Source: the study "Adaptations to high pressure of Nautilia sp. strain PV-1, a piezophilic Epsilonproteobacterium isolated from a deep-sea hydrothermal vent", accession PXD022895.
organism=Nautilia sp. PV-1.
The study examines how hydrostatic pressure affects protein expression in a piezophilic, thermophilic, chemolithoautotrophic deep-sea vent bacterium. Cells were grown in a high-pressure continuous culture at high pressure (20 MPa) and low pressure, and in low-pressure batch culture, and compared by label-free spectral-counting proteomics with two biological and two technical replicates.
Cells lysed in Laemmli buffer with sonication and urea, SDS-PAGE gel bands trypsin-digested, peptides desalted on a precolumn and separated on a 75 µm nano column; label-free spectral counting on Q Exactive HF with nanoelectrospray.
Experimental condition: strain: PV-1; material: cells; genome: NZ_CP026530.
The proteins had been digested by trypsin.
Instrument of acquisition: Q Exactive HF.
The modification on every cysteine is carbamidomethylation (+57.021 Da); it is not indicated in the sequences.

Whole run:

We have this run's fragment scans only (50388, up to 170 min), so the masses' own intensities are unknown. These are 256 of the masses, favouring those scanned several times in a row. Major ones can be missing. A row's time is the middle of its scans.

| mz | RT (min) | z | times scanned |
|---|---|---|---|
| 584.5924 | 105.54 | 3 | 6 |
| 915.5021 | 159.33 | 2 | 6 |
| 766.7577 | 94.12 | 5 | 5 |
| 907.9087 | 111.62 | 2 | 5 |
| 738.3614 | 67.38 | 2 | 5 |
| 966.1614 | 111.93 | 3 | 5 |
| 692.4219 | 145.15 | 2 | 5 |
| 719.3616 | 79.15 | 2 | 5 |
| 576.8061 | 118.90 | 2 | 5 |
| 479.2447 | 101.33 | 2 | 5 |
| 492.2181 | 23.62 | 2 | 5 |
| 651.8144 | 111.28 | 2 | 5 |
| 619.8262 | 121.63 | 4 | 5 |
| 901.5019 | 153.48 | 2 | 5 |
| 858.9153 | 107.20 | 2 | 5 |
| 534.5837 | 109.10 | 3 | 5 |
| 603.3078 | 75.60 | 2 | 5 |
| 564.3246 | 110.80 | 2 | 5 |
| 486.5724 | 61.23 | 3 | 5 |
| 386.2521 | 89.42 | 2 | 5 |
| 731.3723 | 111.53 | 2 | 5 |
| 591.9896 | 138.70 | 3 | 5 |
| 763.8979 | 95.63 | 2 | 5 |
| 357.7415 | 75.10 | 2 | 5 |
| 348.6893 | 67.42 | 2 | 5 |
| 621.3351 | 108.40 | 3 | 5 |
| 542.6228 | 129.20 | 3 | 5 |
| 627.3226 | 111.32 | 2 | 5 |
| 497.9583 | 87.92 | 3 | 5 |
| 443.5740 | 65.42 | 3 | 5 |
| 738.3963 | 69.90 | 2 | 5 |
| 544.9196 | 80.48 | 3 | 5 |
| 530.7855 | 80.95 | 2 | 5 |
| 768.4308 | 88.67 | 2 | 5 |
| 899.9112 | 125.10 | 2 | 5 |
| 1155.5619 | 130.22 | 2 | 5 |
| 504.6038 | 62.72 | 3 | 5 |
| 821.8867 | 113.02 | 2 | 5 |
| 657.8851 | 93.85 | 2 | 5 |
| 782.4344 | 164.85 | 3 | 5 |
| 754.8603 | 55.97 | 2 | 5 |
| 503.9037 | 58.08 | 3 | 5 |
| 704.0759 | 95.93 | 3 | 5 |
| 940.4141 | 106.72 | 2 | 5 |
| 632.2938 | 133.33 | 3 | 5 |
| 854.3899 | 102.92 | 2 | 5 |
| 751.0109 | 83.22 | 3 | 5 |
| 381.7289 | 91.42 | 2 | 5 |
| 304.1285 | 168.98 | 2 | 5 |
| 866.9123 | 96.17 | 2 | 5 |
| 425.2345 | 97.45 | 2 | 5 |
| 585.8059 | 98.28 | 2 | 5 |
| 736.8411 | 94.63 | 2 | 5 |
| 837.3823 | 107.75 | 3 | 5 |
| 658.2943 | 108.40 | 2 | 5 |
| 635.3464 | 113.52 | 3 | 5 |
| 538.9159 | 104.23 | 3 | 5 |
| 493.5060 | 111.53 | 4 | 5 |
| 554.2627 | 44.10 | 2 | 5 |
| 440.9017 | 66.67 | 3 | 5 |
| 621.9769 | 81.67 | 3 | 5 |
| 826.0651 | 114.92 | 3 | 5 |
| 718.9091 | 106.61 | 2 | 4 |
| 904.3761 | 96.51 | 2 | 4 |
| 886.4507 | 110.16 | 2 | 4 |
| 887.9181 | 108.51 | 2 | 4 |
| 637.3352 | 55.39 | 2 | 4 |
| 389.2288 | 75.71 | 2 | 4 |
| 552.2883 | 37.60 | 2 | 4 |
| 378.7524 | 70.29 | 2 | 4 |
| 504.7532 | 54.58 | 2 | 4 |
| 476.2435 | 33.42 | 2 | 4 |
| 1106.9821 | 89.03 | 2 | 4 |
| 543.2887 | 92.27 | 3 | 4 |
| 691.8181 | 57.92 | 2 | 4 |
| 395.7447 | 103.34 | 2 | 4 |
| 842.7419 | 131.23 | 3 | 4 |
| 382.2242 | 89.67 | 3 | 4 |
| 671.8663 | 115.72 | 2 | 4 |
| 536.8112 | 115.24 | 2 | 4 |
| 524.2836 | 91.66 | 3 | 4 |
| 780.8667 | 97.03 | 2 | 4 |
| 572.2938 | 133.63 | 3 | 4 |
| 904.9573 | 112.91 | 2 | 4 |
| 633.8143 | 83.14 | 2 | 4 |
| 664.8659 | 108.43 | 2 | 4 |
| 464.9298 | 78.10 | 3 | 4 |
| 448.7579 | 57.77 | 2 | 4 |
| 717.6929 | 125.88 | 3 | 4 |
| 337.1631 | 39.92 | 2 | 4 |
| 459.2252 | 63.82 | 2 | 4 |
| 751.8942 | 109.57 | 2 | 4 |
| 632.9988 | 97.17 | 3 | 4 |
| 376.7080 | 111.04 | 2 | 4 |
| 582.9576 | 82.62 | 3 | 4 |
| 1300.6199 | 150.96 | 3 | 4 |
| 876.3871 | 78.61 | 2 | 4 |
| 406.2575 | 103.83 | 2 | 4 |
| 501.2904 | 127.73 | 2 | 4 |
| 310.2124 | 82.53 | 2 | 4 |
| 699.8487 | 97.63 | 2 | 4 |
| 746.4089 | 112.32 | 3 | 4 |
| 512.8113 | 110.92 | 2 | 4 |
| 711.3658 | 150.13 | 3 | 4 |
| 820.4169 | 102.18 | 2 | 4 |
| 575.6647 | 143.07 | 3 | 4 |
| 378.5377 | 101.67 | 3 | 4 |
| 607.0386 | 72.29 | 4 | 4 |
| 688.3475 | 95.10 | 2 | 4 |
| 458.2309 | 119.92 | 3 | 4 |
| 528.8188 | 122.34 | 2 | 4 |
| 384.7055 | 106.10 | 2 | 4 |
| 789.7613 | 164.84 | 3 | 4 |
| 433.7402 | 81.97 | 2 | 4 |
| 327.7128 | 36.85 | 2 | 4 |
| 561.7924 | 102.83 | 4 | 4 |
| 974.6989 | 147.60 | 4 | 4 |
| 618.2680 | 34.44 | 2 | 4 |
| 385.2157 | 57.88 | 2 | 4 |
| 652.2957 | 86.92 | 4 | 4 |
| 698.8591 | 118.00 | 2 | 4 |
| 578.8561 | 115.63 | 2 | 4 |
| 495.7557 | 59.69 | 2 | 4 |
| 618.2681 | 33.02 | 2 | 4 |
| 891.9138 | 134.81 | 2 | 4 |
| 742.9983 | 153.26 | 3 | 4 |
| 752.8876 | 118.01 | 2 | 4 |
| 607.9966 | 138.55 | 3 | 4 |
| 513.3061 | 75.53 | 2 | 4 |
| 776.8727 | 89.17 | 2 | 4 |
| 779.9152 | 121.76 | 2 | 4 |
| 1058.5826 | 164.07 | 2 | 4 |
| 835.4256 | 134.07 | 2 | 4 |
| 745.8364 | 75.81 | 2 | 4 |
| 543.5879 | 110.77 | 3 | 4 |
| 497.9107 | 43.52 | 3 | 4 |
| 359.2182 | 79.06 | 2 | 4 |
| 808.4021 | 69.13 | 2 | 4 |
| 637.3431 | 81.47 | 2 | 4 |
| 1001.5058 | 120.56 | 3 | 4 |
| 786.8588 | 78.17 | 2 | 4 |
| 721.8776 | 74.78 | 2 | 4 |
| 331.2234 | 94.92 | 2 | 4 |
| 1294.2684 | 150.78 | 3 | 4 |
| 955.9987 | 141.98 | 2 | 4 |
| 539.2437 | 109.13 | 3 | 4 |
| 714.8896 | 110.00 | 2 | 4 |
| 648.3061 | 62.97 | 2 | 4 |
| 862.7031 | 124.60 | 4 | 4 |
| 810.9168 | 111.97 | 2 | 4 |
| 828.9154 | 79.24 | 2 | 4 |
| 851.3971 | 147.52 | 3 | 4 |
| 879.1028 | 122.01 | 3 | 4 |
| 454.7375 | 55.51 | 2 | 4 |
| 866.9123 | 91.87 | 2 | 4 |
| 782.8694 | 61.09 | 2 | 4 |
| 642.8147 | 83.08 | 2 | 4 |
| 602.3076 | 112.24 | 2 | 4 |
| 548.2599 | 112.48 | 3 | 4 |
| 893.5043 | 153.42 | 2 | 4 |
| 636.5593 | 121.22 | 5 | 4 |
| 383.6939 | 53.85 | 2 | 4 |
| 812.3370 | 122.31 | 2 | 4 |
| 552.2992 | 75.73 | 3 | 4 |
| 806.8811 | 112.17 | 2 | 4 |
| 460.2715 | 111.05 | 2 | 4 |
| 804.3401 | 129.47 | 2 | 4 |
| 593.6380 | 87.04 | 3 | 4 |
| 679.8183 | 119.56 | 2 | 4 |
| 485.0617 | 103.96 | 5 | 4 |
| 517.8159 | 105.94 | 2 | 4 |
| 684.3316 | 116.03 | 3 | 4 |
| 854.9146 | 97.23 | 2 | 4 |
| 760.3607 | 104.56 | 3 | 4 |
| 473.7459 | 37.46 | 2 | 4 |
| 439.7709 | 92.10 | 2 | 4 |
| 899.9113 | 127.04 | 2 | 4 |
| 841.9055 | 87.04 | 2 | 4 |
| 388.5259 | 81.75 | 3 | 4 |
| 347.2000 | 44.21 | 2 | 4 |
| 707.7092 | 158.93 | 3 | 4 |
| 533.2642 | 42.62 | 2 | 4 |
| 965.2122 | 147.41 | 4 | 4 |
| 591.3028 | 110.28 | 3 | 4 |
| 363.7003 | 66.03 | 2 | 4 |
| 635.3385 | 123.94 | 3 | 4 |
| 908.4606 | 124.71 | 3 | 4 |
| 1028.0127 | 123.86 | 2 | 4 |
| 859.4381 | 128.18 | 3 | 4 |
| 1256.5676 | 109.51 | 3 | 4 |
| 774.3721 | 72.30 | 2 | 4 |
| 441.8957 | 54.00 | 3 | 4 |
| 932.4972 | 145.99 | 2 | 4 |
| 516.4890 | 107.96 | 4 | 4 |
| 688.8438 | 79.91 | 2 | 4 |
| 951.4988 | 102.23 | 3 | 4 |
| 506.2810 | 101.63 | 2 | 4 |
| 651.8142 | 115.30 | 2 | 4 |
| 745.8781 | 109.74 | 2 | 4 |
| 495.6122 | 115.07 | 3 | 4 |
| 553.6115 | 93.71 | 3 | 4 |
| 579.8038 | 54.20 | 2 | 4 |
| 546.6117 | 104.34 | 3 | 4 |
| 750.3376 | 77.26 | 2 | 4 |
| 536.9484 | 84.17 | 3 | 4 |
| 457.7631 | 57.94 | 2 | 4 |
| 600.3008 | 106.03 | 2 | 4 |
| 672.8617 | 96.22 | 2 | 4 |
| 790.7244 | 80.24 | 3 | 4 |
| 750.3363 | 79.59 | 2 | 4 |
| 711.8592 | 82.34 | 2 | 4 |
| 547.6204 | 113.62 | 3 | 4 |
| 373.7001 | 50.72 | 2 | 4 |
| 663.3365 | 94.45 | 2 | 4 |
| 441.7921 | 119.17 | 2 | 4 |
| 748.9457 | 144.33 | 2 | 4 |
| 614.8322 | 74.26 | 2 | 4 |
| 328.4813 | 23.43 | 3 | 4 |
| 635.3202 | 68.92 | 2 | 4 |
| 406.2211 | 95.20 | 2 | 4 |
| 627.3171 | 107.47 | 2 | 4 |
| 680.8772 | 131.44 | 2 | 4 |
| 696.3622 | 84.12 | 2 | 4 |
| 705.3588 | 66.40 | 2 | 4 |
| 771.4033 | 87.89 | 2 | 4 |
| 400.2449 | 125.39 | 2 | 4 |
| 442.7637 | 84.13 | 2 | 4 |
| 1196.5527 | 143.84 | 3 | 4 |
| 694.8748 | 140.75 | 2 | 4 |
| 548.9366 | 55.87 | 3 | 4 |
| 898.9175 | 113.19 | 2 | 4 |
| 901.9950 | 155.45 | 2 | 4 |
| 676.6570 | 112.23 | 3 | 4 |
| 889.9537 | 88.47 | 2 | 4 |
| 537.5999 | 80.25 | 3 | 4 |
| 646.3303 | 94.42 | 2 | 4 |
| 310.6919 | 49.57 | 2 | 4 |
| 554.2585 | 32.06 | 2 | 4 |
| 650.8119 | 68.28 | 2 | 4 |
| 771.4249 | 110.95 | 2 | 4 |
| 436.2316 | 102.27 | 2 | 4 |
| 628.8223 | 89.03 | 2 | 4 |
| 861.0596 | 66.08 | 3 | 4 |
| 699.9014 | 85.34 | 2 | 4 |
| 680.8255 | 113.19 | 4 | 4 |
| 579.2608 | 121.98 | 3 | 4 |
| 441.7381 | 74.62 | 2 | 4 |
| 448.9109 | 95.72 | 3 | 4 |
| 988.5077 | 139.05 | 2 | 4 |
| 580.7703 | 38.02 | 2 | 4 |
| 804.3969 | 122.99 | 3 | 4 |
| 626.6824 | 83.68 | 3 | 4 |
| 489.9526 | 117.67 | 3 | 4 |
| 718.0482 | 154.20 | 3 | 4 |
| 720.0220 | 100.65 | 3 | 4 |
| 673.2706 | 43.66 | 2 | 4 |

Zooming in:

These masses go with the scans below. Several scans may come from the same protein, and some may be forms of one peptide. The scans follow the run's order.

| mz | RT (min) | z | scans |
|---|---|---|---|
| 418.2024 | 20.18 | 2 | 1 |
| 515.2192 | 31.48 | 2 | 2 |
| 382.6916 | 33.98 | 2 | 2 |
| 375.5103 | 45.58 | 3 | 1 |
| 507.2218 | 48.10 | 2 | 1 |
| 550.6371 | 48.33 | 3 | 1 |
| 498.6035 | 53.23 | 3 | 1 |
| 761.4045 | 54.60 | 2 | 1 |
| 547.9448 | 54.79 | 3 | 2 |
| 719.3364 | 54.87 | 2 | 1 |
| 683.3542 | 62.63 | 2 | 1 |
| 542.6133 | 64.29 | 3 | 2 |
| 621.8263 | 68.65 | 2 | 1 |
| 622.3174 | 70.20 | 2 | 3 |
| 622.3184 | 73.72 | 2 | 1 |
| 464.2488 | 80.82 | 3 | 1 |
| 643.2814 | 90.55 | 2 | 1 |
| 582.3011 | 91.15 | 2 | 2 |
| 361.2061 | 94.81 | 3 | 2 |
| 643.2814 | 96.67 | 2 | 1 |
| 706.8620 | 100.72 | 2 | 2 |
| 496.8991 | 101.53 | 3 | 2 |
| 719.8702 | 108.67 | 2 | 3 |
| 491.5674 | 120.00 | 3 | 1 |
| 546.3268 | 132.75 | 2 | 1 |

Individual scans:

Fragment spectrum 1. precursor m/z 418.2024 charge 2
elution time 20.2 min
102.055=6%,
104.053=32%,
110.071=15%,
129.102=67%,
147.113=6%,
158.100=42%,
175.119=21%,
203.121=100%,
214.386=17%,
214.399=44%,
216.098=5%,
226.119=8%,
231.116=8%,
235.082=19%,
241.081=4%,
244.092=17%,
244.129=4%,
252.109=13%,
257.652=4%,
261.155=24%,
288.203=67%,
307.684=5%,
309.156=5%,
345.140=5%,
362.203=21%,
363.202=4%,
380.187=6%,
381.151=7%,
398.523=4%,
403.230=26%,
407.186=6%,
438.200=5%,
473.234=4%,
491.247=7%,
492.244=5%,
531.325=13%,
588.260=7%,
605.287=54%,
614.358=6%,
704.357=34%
Explained peaks:
- 102.055: imm. E
- 104.053: imm. M
- 129.102: y1-18
- 147.113: y1
- 203.121: a2
- 216.098: internal TN
- 231.116: b2
- 244.092: internal NE
- 244.129: y2-17
- 261.155: y2
- 345.140: internal NET
- 362.203: y3
- 473.234: y4-18
- 491.247: y4
- 588.260: y5-17
- 605.287: y5
- 704.357: y6
Peptide call: MVNETNK
Probability: 99%

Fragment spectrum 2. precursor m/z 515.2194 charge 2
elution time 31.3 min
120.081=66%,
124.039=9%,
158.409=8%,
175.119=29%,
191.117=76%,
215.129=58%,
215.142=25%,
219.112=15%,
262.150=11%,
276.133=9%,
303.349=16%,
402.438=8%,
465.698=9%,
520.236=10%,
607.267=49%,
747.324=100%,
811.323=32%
Explained peaks:
- 120.081: imm. F
- 175.119: y1
- 191.117: a2
- 219.112: b2
- 262.150: y2
- 276.133: b3
- 520.236: y4
- 607.267: y5
- 747.324: y7-64
- 811.323: y7
Peptide call: AFGM(+15.99)SEESR
Probability: 99%

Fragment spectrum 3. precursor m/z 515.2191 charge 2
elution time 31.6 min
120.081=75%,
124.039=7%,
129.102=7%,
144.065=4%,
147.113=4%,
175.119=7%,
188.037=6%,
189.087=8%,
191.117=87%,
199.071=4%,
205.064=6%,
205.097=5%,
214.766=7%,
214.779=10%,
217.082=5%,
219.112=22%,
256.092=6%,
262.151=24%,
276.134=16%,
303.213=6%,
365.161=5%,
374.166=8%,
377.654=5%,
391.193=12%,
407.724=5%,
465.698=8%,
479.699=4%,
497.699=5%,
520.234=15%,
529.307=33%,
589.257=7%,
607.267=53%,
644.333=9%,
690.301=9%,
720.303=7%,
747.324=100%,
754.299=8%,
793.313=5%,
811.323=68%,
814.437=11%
Same precursor as scan 2 and at about the same time. The peaks in common include that scan's b2, b3, y1, y2, y4, y5 and y7.
Explained peaks:
- 120.081: imm. F
- 175.119: y1
- 189.087: internal SE-28
- 191.117: a2
- 199.071: internal SE-18
- 205.064: internal GM(+15.99)
- 205.097: internal FG
- 217.082: internal SE
- 219.112: b2
- 262.151: y2
- 276.134: b3
- 374.166: y3-17
- 377.654: y6(2+)
- 391.193: y3
- 479.699: y8(2+)
- 520.234: y4
- 589.257: y5-18
- 607.267: y5
- 690.301: y6-64
- 747.324: y7-64
- 754.299: y6
- 793.313: y7-18
- 811.323: y7
Peptide call: AFGM(+15.99)SEESR
Probability: 99%

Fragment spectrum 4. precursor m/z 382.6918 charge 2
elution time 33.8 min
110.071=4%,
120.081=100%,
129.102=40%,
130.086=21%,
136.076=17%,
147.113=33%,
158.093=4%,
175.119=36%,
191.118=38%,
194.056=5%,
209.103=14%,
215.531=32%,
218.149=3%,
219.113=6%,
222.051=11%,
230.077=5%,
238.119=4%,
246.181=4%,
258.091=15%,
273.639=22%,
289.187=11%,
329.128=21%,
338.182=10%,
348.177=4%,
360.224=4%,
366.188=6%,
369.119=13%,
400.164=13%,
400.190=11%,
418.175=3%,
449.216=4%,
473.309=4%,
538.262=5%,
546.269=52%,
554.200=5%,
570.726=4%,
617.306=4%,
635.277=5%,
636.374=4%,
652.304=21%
Explained peaks:
- 120.081: imm. F
- 129.102: y1-18
- 130.086: y1-17
- 147.113: y1
- 191.118: a2
- 218.149: y2
- 219.113: b2
- 258.091: internal PC
- 273.639: y5(2+)
- 289.187: y3
- 329.128: internal APC
- 400.164: internal APCA
- 449.216: y4
- 546.269: y5
- 617.306: y6
Peptide call: FAPCAAK
Probability: 98%

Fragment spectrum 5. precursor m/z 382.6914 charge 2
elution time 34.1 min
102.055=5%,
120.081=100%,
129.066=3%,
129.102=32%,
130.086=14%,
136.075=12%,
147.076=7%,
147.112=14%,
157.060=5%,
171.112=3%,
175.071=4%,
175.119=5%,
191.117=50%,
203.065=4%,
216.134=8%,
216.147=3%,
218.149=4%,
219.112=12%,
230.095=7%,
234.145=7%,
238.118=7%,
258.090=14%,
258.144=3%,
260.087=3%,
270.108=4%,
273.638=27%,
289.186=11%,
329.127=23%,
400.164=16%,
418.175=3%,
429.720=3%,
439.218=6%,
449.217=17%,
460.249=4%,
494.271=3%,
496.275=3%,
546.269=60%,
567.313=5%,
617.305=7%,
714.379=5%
Same precursor as scan 4 and at about the same time. Shared peaks include that scan's b2, y1, y2, y3, y4, y5, y5(2+) and y6.
Explained peaks:
- 120.081: imm. F
- 129.102: y1-18
- 130.086: y1-17
- 147.112: y1
- 191.117: a2
- 218.149: y2
- 219.112: b2
- 230.095: internal PC-28
- 258.090: internal PC
- 273.638: y5(2+)
- 289.186: y3
- 329.127: internal APC
- 400.164: internal APCA
- 449.217: y4
- 546.269: y5
- 617.305: y6
Peptide call: FAPCAAK
Probability: 98%

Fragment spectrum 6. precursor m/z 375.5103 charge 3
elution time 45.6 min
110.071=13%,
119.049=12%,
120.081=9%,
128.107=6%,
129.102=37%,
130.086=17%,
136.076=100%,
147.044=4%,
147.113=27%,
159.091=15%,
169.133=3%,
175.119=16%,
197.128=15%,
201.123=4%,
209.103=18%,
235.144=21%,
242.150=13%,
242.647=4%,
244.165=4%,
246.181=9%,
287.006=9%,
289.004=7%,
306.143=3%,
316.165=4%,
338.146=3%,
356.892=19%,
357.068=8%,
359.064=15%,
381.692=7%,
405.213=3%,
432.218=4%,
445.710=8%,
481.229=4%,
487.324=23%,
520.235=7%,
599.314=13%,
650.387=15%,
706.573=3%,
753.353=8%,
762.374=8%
Explained peaks:
- 110.071: imm. H
- 129.102: y1-18
- 130.086: y1-17
- 136.076: imm. Y
- 147.113: y1
- 159.091: imm. W
- 316.165: y2-17
- 338.146: internal AHE
- 445.710: y6(2+)
- 481.229: y7(2+)
- 753.353: y5
Peptide call: YAHEQYWK
Probability: 90%

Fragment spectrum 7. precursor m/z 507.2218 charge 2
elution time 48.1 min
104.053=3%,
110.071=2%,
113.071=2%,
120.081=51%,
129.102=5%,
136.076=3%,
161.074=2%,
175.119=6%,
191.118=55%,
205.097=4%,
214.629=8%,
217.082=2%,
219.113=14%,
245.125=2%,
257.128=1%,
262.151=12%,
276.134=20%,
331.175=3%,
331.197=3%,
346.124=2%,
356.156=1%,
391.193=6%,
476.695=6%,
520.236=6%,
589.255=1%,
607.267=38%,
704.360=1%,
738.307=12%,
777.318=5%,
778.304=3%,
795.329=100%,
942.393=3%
Compared with scan 3, the neutral mass is about 15.99 Da lighter. The peaks in common include scan 3's b2, b3, y1, y2, y3, y4 and y5. Moved by the same mass: scan 3's y6 to 738.307, y7 to 795.329.
Explained peaks:
- 104.053: imm. M
- 120.081: imm. F
- 175.119: y1
- 191.118: a2
- 205.097: internal FG
- 217.082: internal SE
- 219.113: b2
- 245.125: y2-17
- 262.151: y2
- 276.134: b3
- 346.124: internal SEE
- 391.193: y3
- 520.236: y4
- 589.255: y5-18
- 607.267: y5
- 738.307: y6
- 777.318: y7-18
- 778.304: y7-17
- 795.329: y7
- 942.393: y8
Peptide call: AFGMSEESR
Probability: 99%

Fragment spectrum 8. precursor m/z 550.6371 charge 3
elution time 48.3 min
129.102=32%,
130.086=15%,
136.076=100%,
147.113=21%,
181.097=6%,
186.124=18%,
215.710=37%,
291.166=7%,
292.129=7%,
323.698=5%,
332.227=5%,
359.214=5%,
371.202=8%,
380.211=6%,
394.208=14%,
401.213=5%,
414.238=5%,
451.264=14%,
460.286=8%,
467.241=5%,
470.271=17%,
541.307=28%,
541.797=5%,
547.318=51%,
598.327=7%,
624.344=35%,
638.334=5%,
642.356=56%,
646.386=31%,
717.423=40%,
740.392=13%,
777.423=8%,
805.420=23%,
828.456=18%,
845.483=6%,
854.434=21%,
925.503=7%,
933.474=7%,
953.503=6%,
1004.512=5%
Explained peaks:
- 129.102: y1-18
- 130.086: y1-17
- 136.076: imm. Y
- 147.113: y1
- 186.124: internal GK
- 292.129: internal YQ
- 323.698: y7(2+)
- 332.227: y3
- 359.214: y8(2+)
- 371.202: b3
- 394.208: b7-18(2+)
- 414.238: y9-18(2+)
- 460.286: y5
- 467.241: b8(2+)
- 470.271: b4
- 541.307: b5
- 547.318: y6
- 624.344: b6-18
- 642.356: b6
- 646.386: y7
- 717.423: y8
- 777.423: a7
- 805.420: b7
- 828.456: y9-17
- 845.483: y9
- 933.474: b8
- 1004.512: b9
Peptide call: RVDVATYQAVSGAGKK
Probability: 99%

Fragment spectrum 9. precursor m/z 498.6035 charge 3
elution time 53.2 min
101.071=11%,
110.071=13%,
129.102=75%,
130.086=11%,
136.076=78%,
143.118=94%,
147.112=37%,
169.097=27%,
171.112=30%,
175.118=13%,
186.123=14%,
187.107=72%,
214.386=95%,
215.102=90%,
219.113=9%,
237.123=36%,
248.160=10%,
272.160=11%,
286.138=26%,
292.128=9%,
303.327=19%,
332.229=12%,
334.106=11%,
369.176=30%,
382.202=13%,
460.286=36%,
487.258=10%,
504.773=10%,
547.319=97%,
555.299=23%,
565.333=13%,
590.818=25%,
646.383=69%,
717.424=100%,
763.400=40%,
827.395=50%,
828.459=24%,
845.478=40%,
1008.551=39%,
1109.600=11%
Compared with scan 8, the neutral mass is about 156.10 Da lighter. Recurring here: that scan's y1, y3, y5, y6, y7, y8 and y9. Shifted by that mass: scan 8's b3 to 215.102 (b2 here).
Explained peaks:
- 101.071: imm. Q
- 129.102: y1-18
- 130.086: y1-17
- 136.076: imm. Y
- 143.118: internal VA-28
- 147.112: y1
- 171.112: internal VA
- 186.123: internal GK
- 187.107: a2
- 215.102: b2
- 272.160: internal VAT
- 286.138: internal DVA
- 292.128: internal YQ
- 332.229: y3
- 460.286: y5
- 504.773: y10(2+)
- 547.319: y6
- 555.299: y11(2+)
- 590.818: y12(2+)
- 646.383: y7
- 717.424: y8
- 828.459: y9-17
- 845.478: y9
- 1008.551: y10
- 1109.600: y11
Peptide call: VDVATYQAVSGAGKK
Probability: 99%

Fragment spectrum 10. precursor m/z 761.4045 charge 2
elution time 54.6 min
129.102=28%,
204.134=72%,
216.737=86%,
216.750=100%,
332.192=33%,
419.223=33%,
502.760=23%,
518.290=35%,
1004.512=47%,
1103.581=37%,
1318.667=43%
Against scan 8, the neutral mass is about 128.10 Da lighter. Recurring here: that scan's b9. Shifted by that mass: scan 8's y3 to 204.134 (y2 here), y5 to 332.192 (y4 here), y6 to 419.223 (y5 here), y7 to 518.290 (y6 here).
Explained peaks:
- 129.102: y1-18
- 204.134: y2
- 332.192: y4
- 419.223: y5
- 502.760: b9(2+)
- 518.290: y6
- 1004.512: b9
- 1103.581: b10
- 1318.667: b13
Peptide call: RVDVATYQAVSGAGK
Probability: 90%

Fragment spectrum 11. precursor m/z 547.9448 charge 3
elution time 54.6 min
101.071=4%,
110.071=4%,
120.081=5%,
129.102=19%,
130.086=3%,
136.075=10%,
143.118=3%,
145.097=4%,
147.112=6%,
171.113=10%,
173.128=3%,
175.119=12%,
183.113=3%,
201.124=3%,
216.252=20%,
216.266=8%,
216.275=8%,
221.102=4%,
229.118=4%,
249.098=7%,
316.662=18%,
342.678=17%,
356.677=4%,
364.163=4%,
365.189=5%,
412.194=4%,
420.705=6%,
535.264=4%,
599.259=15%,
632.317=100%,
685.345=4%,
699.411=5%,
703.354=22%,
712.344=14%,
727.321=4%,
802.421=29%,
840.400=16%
Explained peaks:
- 101.071: imm. Q
- 110.071: imm. H
- 143.118: internal VA-28
- 171.113: internal VA
- 175.119: y1
- 316.662: y5(2+)
- 356.677: b6(2+)
- 412.194: b7-17(2+)
- 420.705: b7(2+)
- 535.264: y4
- 599.259: b5
- 632.317: y5
- 685.345: y6-18
- 703.354: y6
- 712.344: b6
- 802.421: y7
- 840.400: b7
Peptide call: IM(+15.99)HSNIQVAPTCVR
Probability: 99%

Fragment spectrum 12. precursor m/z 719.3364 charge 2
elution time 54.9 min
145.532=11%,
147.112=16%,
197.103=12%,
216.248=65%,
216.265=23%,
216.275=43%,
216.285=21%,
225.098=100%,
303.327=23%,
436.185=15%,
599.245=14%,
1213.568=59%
Explained peaks:
- 147.112: y1
- 197.103: a2
- 225.098: b2
- 436.185: y3
- 599.245: y4
- 1213.568: y10
Peptide call: SHSEAITIYCEK
Probability: 90%

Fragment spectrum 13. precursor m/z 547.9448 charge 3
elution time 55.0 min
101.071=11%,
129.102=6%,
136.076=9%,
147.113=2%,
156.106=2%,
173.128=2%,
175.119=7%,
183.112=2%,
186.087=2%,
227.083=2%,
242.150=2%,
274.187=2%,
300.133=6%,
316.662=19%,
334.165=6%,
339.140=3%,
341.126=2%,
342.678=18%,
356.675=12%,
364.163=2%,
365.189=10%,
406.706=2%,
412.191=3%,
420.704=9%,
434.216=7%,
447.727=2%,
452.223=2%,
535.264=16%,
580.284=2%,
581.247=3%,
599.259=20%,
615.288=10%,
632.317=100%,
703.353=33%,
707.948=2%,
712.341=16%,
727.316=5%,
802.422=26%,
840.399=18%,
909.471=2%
The same precursor as scan 11 and at about the same time. The peaks in common include that scan's b7, b7(2+), y1, y4, y5, y5(2+), y6 and y7.
Explained peaks:
- 101.071: imm. Q
- 175.119: y1
- 242.150: internal IQ
- 274.187: y2
- 300.133: b5(2+)
- 316.662: y5(2+)
- 339.140: internal HSN
- 356.675: b6(2+)
- 412.191: b7-17(2+)
- 420.704: b7(2+)
- 434.216: y3
- 452.223: internal HSNI
- 535.264: y4
- 581.247: b5-18
- 599.259: b5
- 615.288: y5-17
- 632.317: y5
- 703.353: y6
- 712.341: b6
- 802.422: y7
- 840.399: b7
Peptide call: IM(+15.99)HSNIQVAPTCVR
Probability: 99%

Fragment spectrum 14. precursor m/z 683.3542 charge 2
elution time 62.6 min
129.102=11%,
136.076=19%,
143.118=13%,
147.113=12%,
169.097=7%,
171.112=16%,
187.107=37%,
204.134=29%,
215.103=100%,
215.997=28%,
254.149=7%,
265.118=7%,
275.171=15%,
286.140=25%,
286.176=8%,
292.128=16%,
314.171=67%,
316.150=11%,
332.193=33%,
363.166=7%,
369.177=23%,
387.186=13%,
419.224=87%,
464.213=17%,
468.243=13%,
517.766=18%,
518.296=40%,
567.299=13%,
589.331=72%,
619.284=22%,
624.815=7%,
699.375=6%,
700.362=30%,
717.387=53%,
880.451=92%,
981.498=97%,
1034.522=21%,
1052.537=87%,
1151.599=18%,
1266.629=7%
Compared with scan 9, this peptide measures about 128.09 Da lighter. The peaks in common include scan 9's b2 and y1. Moved by the same mass: scan 9's y3 to 204.134 (y2 here), y5 to 332.193 (y4 here), y6 to 419.224 (y5 here), y7 to 518.296 (y6 here), y8 to 589.331 (y7 here).
Explained peaks:
- 129.102: y1-18
- 136.076: imm. Y
- 143.118: internal VA-28
- 147.113: y1
- 171.112: internal VA
- 187.107: a2
- 204.134: y2
- 215.103: b2
- 265.118: internal TY
- 275.171: y3
- 286.140: internal DVA
- 286.176: a3
- 292.128: internal YQ
- 314.171: b3
- 332.193: y4
- 363.166: internal YQA
- 387.186: internal DVAT
- 419.224: y5
- 464.213: internal ATYQ
- 468.243: b5-18
- 517.766: y11-18(2+)
- 518.296: y6
- 567.299: y12-18(2+)
- 589.331: y7
- 624.815: y13-18(2+)
- 699.375: y8-18
- 700.362: y8-17
- 717.387: y8
- 880.451: y9
- 981.498: y10
- 1034.522: b10
- 1052.537: y11
- 1151.599: y12
- 1266.629: y13
Peptide call: VDVATYQAVSGAGK
Probability: 99%

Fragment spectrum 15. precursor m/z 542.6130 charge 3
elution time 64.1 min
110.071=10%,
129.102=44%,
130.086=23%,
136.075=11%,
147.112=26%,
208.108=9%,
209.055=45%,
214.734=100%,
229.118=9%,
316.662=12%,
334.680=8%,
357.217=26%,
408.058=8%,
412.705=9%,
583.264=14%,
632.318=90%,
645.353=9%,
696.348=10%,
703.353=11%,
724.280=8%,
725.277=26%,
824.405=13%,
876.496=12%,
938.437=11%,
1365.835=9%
Compared with scan 11, the neutral mass is about 16.00 Da lighter. Shared peaks include scan 11's y5, y5(2+) and y6. Shifted by that mass, divided by the ion's charge: that scan's b5 to 583.264, b6 to 696.348, b7 to 824.405, b7(2+) to 412.705.
Explained peaks:
- 110.071: imm. H
- 316.662: y5(2+)
- 412.705: b7(2+)
- 583.264: b5
- 632.318: y5
- 696.348: b6
- 703.353: y6
- 824.405: b7
Peptide call: IMHSNIQVAPTCVR
Probability: 90%

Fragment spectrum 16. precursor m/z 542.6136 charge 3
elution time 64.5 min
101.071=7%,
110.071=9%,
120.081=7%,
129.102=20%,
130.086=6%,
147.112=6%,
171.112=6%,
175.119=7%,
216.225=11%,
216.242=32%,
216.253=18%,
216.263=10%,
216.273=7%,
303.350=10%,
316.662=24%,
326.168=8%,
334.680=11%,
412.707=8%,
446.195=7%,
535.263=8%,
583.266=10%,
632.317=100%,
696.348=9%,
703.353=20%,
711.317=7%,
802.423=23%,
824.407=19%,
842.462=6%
The same precursor as scan 15 and at about the same time. Shared peaks include that scan's b5, b6, b7, b7(2+), y5, y5(2+) and y6.
Explained peaks:
- 101.071: imm. Q
- 110.071: imm. H
- 171.112: internal VA
- 175.119: y1
- 316.662: y5(2+)
- 412.707: b7(2+)
- 535.263: y4
- 583.266: b5
- 632.317: y5
- 696.348: b6
- 703.353: y6
- 802.423: y7
- 824.407: b7
Peptide call: IMHSNIQVAPTCVR
Probability: 99%

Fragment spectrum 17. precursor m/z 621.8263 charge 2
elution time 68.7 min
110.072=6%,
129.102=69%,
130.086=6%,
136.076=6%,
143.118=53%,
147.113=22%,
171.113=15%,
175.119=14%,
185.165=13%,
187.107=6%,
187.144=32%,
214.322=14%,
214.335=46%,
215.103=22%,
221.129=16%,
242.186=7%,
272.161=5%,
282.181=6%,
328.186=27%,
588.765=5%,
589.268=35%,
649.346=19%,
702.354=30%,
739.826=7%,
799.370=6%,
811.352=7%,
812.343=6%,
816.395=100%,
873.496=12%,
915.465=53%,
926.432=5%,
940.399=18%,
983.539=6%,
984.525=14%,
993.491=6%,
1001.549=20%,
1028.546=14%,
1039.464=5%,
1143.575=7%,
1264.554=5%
Explained peaks:
- 175.119: y1
- 187.107: a2
- 215.103: b2
- 328.186: b3
- 589.268: y5
- 702.354: y6
- 799.370: y7-17
- 816.395: y7
- 915.465: y8
- 1028.546: y9
- 1143.575: y10
Peptide call: VDIVNINNGER
Probability: 99%

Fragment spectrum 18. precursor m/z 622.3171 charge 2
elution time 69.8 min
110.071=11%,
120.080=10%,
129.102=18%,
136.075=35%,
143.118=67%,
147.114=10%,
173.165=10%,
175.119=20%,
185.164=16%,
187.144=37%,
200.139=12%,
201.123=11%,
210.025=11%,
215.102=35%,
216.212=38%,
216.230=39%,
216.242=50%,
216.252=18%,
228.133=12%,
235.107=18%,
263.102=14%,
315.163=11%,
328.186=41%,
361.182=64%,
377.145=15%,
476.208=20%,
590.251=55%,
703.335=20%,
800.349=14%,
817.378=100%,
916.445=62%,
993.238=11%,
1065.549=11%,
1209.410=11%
Relative to scan 17, this peptide measures about 0.98 Da heavier. The peaks in common include scan 17's b2, b3 and y1. Shifted by that mass: scan 17's y5 to 590.251, y6 to 703.335, y7 to 817.378, y8 to 916.445.
Explained peaks:
- 175.119: y1
- 200.139: internal NI-28
- 215.102: b2
- 228.133: internal NI
- 328.186: b3
- 361.182: y3
- 476.208: y4
- 590.251: y5
- 703.335: y6
- 800.349: y7-17
- 817.378: y7
- 916.445: y8
Peptide call: VDIVNINN(+0.98)GER
Probability: 99%

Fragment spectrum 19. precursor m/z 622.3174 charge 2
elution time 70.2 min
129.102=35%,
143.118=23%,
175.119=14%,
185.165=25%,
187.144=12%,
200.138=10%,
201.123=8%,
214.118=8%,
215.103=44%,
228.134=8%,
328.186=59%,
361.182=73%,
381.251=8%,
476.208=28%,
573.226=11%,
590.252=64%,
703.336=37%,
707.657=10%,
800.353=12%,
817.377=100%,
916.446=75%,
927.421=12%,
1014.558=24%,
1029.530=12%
Same precursor as scan 18 and at about the same time. Shared peaks include scan 18's b3, y1, y3, y4, y5, y6, y7 and y8.
Explained peaks:
- 175.119: y1
- 200.138: internal NI-28
- 214.118: internal VN
- 215.103: b2
- 228.134: internal NI
- 328.186: b3
- 361.182: y3
- 476.208: y4
- 573.226: y5-17
- 590.252: y5
- 703.336: y6
- 800.353: y7-17
- 817.377: y7
- 916.446: y8
- 1029.530: y9
Peptide call: VDIVNINN(+0.98)GER
Probability: 99%

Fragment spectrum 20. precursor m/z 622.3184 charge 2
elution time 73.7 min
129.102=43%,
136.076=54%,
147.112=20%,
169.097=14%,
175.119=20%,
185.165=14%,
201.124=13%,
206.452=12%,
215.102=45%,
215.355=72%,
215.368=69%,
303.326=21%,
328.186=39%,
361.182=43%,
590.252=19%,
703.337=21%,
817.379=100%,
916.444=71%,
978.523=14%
The same precursor as scan 19, but 4 min later. Recurring here: scan 19's b2, b3, y1, y3, y5, y6, y7 and y8.
Explained peaks:
- 175.119: y1
- 215.102: b2
- 328.186: b3
- 361.182: y3
- 590.252: y5
- 703.337: y6
- 817.379: y7
- 916.444: y8
Peptide call: VDIVNINN(+0.98)GER
Probability: 98%

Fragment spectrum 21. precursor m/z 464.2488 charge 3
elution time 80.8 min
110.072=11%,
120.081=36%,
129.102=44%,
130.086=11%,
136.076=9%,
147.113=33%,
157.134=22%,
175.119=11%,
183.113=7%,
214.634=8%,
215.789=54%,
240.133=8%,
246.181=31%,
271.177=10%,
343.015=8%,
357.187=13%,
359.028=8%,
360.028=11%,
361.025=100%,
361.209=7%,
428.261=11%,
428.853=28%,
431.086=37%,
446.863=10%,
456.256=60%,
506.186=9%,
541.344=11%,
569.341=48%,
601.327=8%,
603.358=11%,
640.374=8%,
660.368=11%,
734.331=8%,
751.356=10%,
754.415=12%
Explained peaks:
- 120.081: imm. F
- 129.102: y1-18
- 130.086: y1-17
- 147.113: y1
- 246.181: y2
- 357.187: b3
- 361.209: y3
- 428.261: a4
- 456.256: b4
- 506.186: internal NFED
- 541.344: a5
- 569.341: b5
- 640.374: b6
- 734.331: y6-17
- 751.356: y6
- 754.415: b7
Peptide call: AREVLANFEDVK
Probability: 99%

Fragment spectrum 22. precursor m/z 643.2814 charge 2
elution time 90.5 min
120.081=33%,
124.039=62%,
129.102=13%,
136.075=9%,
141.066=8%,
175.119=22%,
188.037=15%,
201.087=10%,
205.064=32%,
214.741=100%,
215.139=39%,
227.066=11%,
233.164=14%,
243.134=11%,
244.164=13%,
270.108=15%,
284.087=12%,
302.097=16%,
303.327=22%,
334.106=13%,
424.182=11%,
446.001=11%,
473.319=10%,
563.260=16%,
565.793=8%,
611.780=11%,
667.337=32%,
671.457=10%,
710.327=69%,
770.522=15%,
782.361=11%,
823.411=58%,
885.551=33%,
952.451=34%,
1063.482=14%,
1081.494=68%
Explained peaks:
- 120.081: imm. F
- 141.066: b2-64
- 175.119: y1
- 205.064: b2
- 215.139: internal EL-28
- 243.134: internal EL
- 270.108: b3-64
- 334.106: b3
- 563.260: y4
- 710.327: y5
- 823.411: y6
- 952.451: y7
- 1063.482: y8-18
- 1081.494: y8
Peptide call: GM(+15.99)EELFEQMR
Probability: 99%

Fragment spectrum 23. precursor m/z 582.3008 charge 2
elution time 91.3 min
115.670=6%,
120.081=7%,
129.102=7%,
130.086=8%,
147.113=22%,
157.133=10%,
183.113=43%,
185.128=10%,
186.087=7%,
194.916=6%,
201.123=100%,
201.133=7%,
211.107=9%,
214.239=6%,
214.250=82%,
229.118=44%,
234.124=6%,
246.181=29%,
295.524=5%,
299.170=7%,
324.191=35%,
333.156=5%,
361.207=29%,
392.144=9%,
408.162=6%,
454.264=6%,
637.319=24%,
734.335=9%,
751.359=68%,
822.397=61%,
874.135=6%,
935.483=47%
Against scan 21, this peptide measures about 227.14 Da lighter. The peaks in common include scan 21's y1, y2, y3 and y6. Moved by the same mass: scan 21's b4 to 229.118 (b2 here).
Explained peaks:
- 120.081: imm. F
- 129.102: y1-18
- 130.086: y1-17
- 147.113: y1
- 157.133: internal LA-28
- 185.128: internal LA
- 186.087: internal AN
- 201.123: a2
- 211.107: b2-18
- 229.118: b2
- 246.181: y2
- 299.170: internal LAN
- 324.191: b3-18
- 333.156: internal ANF
- 361.207: y3
- 392.144: internal FED
- 637.319: y5
- 734.335: y6-17
- 751.359: y6
- 822.397: y7
- 935.483: y8
Peptide call: EVLANFEDVK
Probability: 99%

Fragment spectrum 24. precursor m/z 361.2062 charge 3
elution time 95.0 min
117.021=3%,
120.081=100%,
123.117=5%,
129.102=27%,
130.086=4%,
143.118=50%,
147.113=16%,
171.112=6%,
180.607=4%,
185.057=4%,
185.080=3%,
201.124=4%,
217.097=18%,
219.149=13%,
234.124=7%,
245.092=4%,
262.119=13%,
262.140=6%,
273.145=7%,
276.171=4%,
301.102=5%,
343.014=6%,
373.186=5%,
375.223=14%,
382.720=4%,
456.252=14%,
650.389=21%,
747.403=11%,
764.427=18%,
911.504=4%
Explained peaks:
- 120.081: imm. F
- 129.102: y1-18
- 130.086: y1-17
- 143.118: a2
- 147.113: y1
- 171.112: b2
- 234.124: internal FN-28
- 262.119: internal FN
- 262.140: y2
- 276.171: internal FK
- 375.223: y3
- 382.720: y6(2+)
- 456.252: y7(2+)
- 650.389: y5
- 747.403: y6-17
- 764.427: y6
- 911.504: y7
Peptide call: AVFNFKLDK
Probability: 99%

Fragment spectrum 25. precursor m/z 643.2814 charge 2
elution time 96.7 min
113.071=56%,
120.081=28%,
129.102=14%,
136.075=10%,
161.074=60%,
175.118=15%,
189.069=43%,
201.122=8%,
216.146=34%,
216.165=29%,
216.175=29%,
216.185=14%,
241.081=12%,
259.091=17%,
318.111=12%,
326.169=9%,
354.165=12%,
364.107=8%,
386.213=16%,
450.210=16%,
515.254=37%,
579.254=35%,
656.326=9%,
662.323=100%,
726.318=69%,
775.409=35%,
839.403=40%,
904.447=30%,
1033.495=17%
Explained peaks:
- 120.081: imm. F
- 161.074: a2
- 175.118: y1
- 189.069: b2
- 318.111: b3
- 386.213: y3-64
- 450.210: y3
- 515.254: y4-64
- 579.254: y4
- 662.323: y5-64
- 726.318: y5
- 775.409: y6-64
- 839.403: y6
- 904.447: y7-64
- 1033.495: y8-64
Peptide call: GMEELFEQM(+15.99)R
Probability: 99%

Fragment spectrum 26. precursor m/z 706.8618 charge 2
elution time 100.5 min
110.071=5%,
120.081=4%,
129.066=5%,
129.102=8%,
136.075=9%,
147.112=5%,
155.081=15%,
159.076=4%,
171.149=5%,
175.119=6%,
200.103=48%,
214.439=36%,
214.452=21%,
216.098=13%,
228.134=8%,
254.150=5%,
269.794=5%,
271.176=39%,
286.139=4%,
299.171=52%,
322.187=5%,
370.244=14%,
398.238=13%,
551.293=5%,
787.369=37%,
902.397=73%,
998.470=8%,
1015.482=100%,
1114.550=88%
Explained peaks:
- 120.081: imm. F
- 129.066: b2
- 136.075: imm. Y
- 175.119: y1
- 200.103: b3
- 216.098: internal NT
- 228.134: internal GAV
- 271.176: a4
- 299.171: b4
- 322.187: y2
- 370.244: a5
- 398.238: b5
- 787.369: y6
- 902.397: y7
- 1015.482: y8
- 1114.550: y9
Peptide call: AGAVVIDNTSYFR
Probability: 99%

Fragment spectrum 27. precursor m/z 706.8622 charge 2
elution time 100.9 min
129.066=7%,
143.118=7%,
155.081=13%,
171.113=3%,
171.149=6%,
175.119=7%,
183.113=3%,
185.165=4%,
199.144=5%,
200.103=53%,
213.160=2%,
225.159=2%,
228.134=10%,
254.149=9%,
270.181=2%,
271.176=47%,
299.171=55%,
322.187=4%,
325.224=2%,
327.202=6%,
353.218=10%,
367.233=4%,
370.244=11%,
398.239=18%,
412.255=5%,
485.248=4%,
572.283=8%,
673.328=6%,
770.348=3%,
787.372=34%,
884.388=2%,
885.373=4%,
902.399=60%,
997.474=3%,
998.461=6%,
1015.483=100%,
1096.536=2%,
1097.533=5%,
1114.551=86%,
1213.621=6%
Same precursor as scan 26 and at about the same time. Shared peaks include that scan's b4, b5, y1, y2, y6, y7, y8 and y9.
Explained peaks:
- 129.066: b2
- 143.118: internal AV-28
- 171.113: internal AV
- 171.149: internal VV-28
- 175.119: y1
- 185.165: internal VI-28
- 199.144: internal VV
- 200.103: b3
- 213.160: internal VI
- 228.134: internal GAV
- 270.181: internal AVV
- 271.176: a4
- 299.171: b4
- 322.187: y2
- 327.202: internal GAVV
- 370.244: a5
- 398.239: b5
- 485.248: y3
- 572.283: y4
- 673.328: y5
- 770.348: y6-17
- 787.372: y6
- 884.388: y7-18
- 885.373: y7-17
- 902.399: y7
- 997.474: y8-18
- 998.461: y8-17
- 1015.483: y8
- 1096.536: y9-18
- 1097.533: y9-17
- 1114.551: y9
- 1213.621: y10
Peptide call: AGAVVIDNTSYFR
Probability: 99%

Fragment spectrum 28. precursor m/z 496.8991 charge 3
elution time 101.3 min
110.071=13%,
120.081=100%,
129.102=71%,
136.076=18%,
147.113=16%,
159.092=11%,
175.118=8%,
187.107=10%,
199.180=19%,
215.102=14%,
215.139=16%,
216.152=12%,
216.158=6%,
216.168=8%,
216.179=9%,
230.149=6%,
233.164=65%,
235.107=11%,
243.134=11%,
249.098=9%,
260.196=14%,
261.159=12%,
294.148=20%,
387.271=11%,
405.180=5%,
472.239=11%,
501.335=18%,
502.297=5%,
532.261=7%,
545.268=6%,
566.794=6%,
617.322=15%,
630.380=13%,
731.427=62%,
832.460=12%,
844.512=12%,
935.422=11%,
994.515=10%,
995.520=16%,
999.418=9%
Explained peaks:
- 120.081: imm. F
- 129.102: y1-18
- 147.113: y1
- 159.092: imm. W
- 187.107: a2
- 215.102: b2
- 230.149: y2-64
- 294.148: y2
- 405.180: y3-18
- 545.268: y4-64
- 935.422: y7-64
- 999.418: y7
Peptide call: VDFKENFWEM(+15.99)K
Probability: 90%

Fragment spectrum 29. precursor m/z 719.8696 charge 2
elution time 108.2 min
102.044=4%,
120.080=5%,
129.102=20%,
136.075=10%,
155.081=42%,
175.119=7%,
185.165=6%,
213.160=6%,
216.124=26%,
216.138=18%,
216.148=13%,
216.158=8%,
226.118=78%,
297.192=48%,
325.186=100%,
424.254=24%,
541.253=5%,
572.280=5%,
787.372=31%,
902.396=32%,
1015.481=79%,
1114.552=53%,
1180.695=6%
Compared with scan 27, this peptide measures about 26.01 Da heavier. The peaks in common include that scan's y1, y4, y6, y7, y8 and y9. Moved by the same mass: scan 27's b2 to 155.081, b3 to 226.118, b4 to 325.186, b5 to 424.254.
Explained peaks:
- 120.080: imm. F
- 136.075: imm. Y
- 155.081: b2
- 175.119: y1
- 185.165: internal VI-28
- 213.160: internal VI
- 226.118: b3
- 297.192: a4
- 325.186: b4
- 424.254: b5
- 572.280: y4
- 787.372: y6
- 902.396: y7
- 1015.481: y8
- 1114.552: y9
Peptide call: (+26.02)-AGAVVIDNTSYFR
Probability: 85%

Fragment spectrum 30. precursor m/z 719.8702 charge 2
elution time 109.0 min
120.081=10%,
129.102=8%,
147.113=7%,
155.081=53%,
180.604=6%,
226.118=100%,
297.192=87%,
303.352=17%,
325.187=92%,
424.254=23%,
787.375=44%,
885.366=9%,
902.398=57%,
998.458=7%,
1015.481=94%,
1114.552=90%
Same precursor as scan 29. Shared peaks include that scan's b2, b3, b4, b5, y6, y7, y8 and y9.
Explained peaks:
- 120.081: imm. F
- 155.081: b2
- 226.118: b3
- 297.192: a4
- 325.187: b4
- 424.254: b5
- 787.375: y6
- 885.366: y7-17
- 902.398: y7
- 998.458: y8-17
- 1015.481: y8
- 1114.552: y9
Peptide call: (+26.02)-AGAVVIDNTSYFR
Probability: 85%

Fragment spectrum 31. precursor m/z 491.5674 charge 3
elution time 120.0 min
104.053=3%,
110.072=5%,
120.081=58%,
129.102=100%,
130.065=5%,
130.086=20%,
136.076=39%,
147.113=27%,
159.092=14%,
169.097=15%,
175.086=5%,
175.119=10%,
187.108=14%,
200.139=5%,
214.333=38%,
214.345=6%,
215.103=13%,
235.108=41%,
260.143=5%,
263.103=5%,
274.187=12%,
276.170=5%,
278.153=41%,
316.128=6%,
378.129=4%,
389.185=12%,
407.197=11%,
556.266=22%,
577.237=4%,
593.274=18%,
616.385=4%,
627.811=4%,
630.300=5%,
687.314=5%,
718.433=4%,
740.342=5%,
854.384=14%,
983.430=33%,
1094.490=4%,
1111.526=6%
Against scan 28, the neutral mass is about 16.00 Da lighter. Shared peaks include that scan's b2 and y1. Shifted by that mass: that scan's y2 to 278.153, y7 to 983.430.
Explained peaks:
- 104.053: imm. M
- 120.081: imm. F
- 129.102: y1-18
- 130.086: y1-17
- 147.113: y1
- 159.092: imm. W
- 187.108: a2
- 215.103: b2
- 235.108: internal DF-28
- 260.143: y2-18
- 263.103: internal DF
- 276.170: internal FK
- 278.153: y2
- 316.128: internal WE
- 389.185: y3-18
- 407.197: y3
- 556.266: y8(2+)
- 577.237: internal ENFW
- 593.274: y4
- 687.314: y10(2+)
- 740.342: y5
- 854.384: y6
- 983.430: y7
- 1094.490: y8-17
- 1111.526: y8
Peptide call: VDFKENFWEMK
Probability: 99%

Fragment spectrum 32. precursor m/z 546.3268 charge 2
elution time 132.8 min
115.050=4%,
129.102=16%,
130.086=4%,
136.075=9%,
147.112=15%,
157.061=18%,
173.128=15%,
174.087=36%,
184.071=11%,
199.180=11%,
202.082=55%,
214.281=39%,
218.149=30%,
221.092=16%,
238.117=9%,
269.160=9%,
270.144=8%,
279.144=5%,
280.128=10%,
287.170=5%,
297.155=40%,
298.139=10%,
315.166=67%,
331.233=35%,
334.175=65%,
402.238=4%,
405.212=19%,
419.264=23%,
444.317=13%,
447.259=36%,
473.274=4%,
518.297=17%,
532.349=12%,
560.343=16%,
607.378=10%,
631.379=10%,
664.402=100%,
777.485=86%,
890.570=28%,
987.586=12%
Explained peaks:
- 129.102: y1-18
- 130.086: y1-17
- 136.075: imm. Y
- 147.112: y1
- 174.087: a2
- 184.071: b2-18
- 202.082: b2
- 218.149: y2
- 221.092: internal GY
- 287.170: a3
- 297.155: b3-18
- 298.139: b3-17
- 315.166: b3
- 331.233: y3
- 334.175: internal IGY
- 444.317: y4
- 447.259: internal LIGY
- 607.378: y5
- 664.402: y6
- 777.485: y7
- 890.570: y8
Peptide call: NSLIGYLIAK
Probability: 99%

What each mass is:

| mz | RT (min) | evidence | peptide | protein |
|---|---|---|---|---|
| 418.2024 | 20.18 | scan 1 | MVNETNK | asd |
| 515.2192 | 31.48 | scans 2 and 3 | AFGM(+15.99)SEESR | napC |
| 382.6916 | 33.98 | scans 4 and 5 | FAPCAAK | asd |
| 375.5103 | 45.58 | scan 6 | YAHEQYWK | napC |
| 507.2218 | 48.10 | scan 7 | AFGMSEESR | napC |
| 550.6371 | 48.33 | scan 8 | RVDVATYQAVSGAGKK | asd |
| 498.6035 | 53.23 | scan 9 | VDVATYQAVSGAGKK | asd |
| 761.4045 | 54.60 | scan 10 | RVDVATYQAVSGAGK | asd |
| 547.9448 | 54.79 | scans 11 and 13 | IM(+15.99)HSNIQVAPTCVR | asd |
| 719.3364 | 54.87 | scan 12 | SHSEAITIYCEK | asd |
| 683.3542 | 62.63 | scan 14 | VDVATYQAVSGAGK | asd |
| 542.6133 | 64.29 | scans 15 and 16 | IMHSNIQVAPTCVR | asd |
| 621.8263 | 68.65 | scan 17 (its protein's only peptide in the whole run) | VDIVNINNGER | panD (rests on one peptide) |
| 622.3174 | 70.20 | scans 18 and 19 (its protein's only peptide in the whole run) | VDIVNINN(+0.98)GER | panD (rests on one peptide) |
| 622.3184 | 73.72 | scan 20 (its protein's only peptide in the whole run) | VDIVNINN(+0.98)GER | panD (rests on one peptide) |
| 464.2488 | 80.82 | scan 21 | AREVLANFEDVK | asd |
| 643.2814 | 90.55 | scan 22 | GM(+15.99)EELFEQMR | asd |
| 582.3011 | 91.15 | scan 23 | EVLANFEDVK | asd |
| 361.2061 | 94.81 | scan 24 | AVFNFKLDK | asd |
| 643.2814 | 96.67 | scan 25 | GMEELFEQM(+15.99)R | asd |
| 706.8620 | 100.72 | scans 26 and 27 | AGAVVIDNTSYFR | asd |
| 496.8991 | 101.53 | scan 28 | VDFKENFWEM(+15.99)K | napC |
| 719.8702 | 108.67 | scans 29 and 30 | (+26.02)-AGAVVIDNTSYFR | asd |
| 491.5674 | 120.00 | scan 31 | VDFKENFWEMK | napC |
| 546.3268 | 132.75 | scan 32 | NSLIGYLIAK | napC |

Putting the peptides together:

- Scans 1, 4, 5, 8, 9, 10, 11, 12, 13, 14, 15, 16, 21, 22, 23, 24, 25, 26, 27, 29 and 30: 13 peptides of Aspartate-semialdehyde dehydrogenase (asd, B9L8X2, Nautilia profundicola). These scans cover residues 81-100, 151-185, 220-240, 246-257 and 264-275 of its 343 residues.
- Scans 2, 3, 6, 7, 28, 31 and 32: 4 peptides of Cytochrome c-type protein (napC, B9L8L7, Nautilia profundicola). These scans cover residues 75-84, 102-112 and 133-149 of its 184 residues.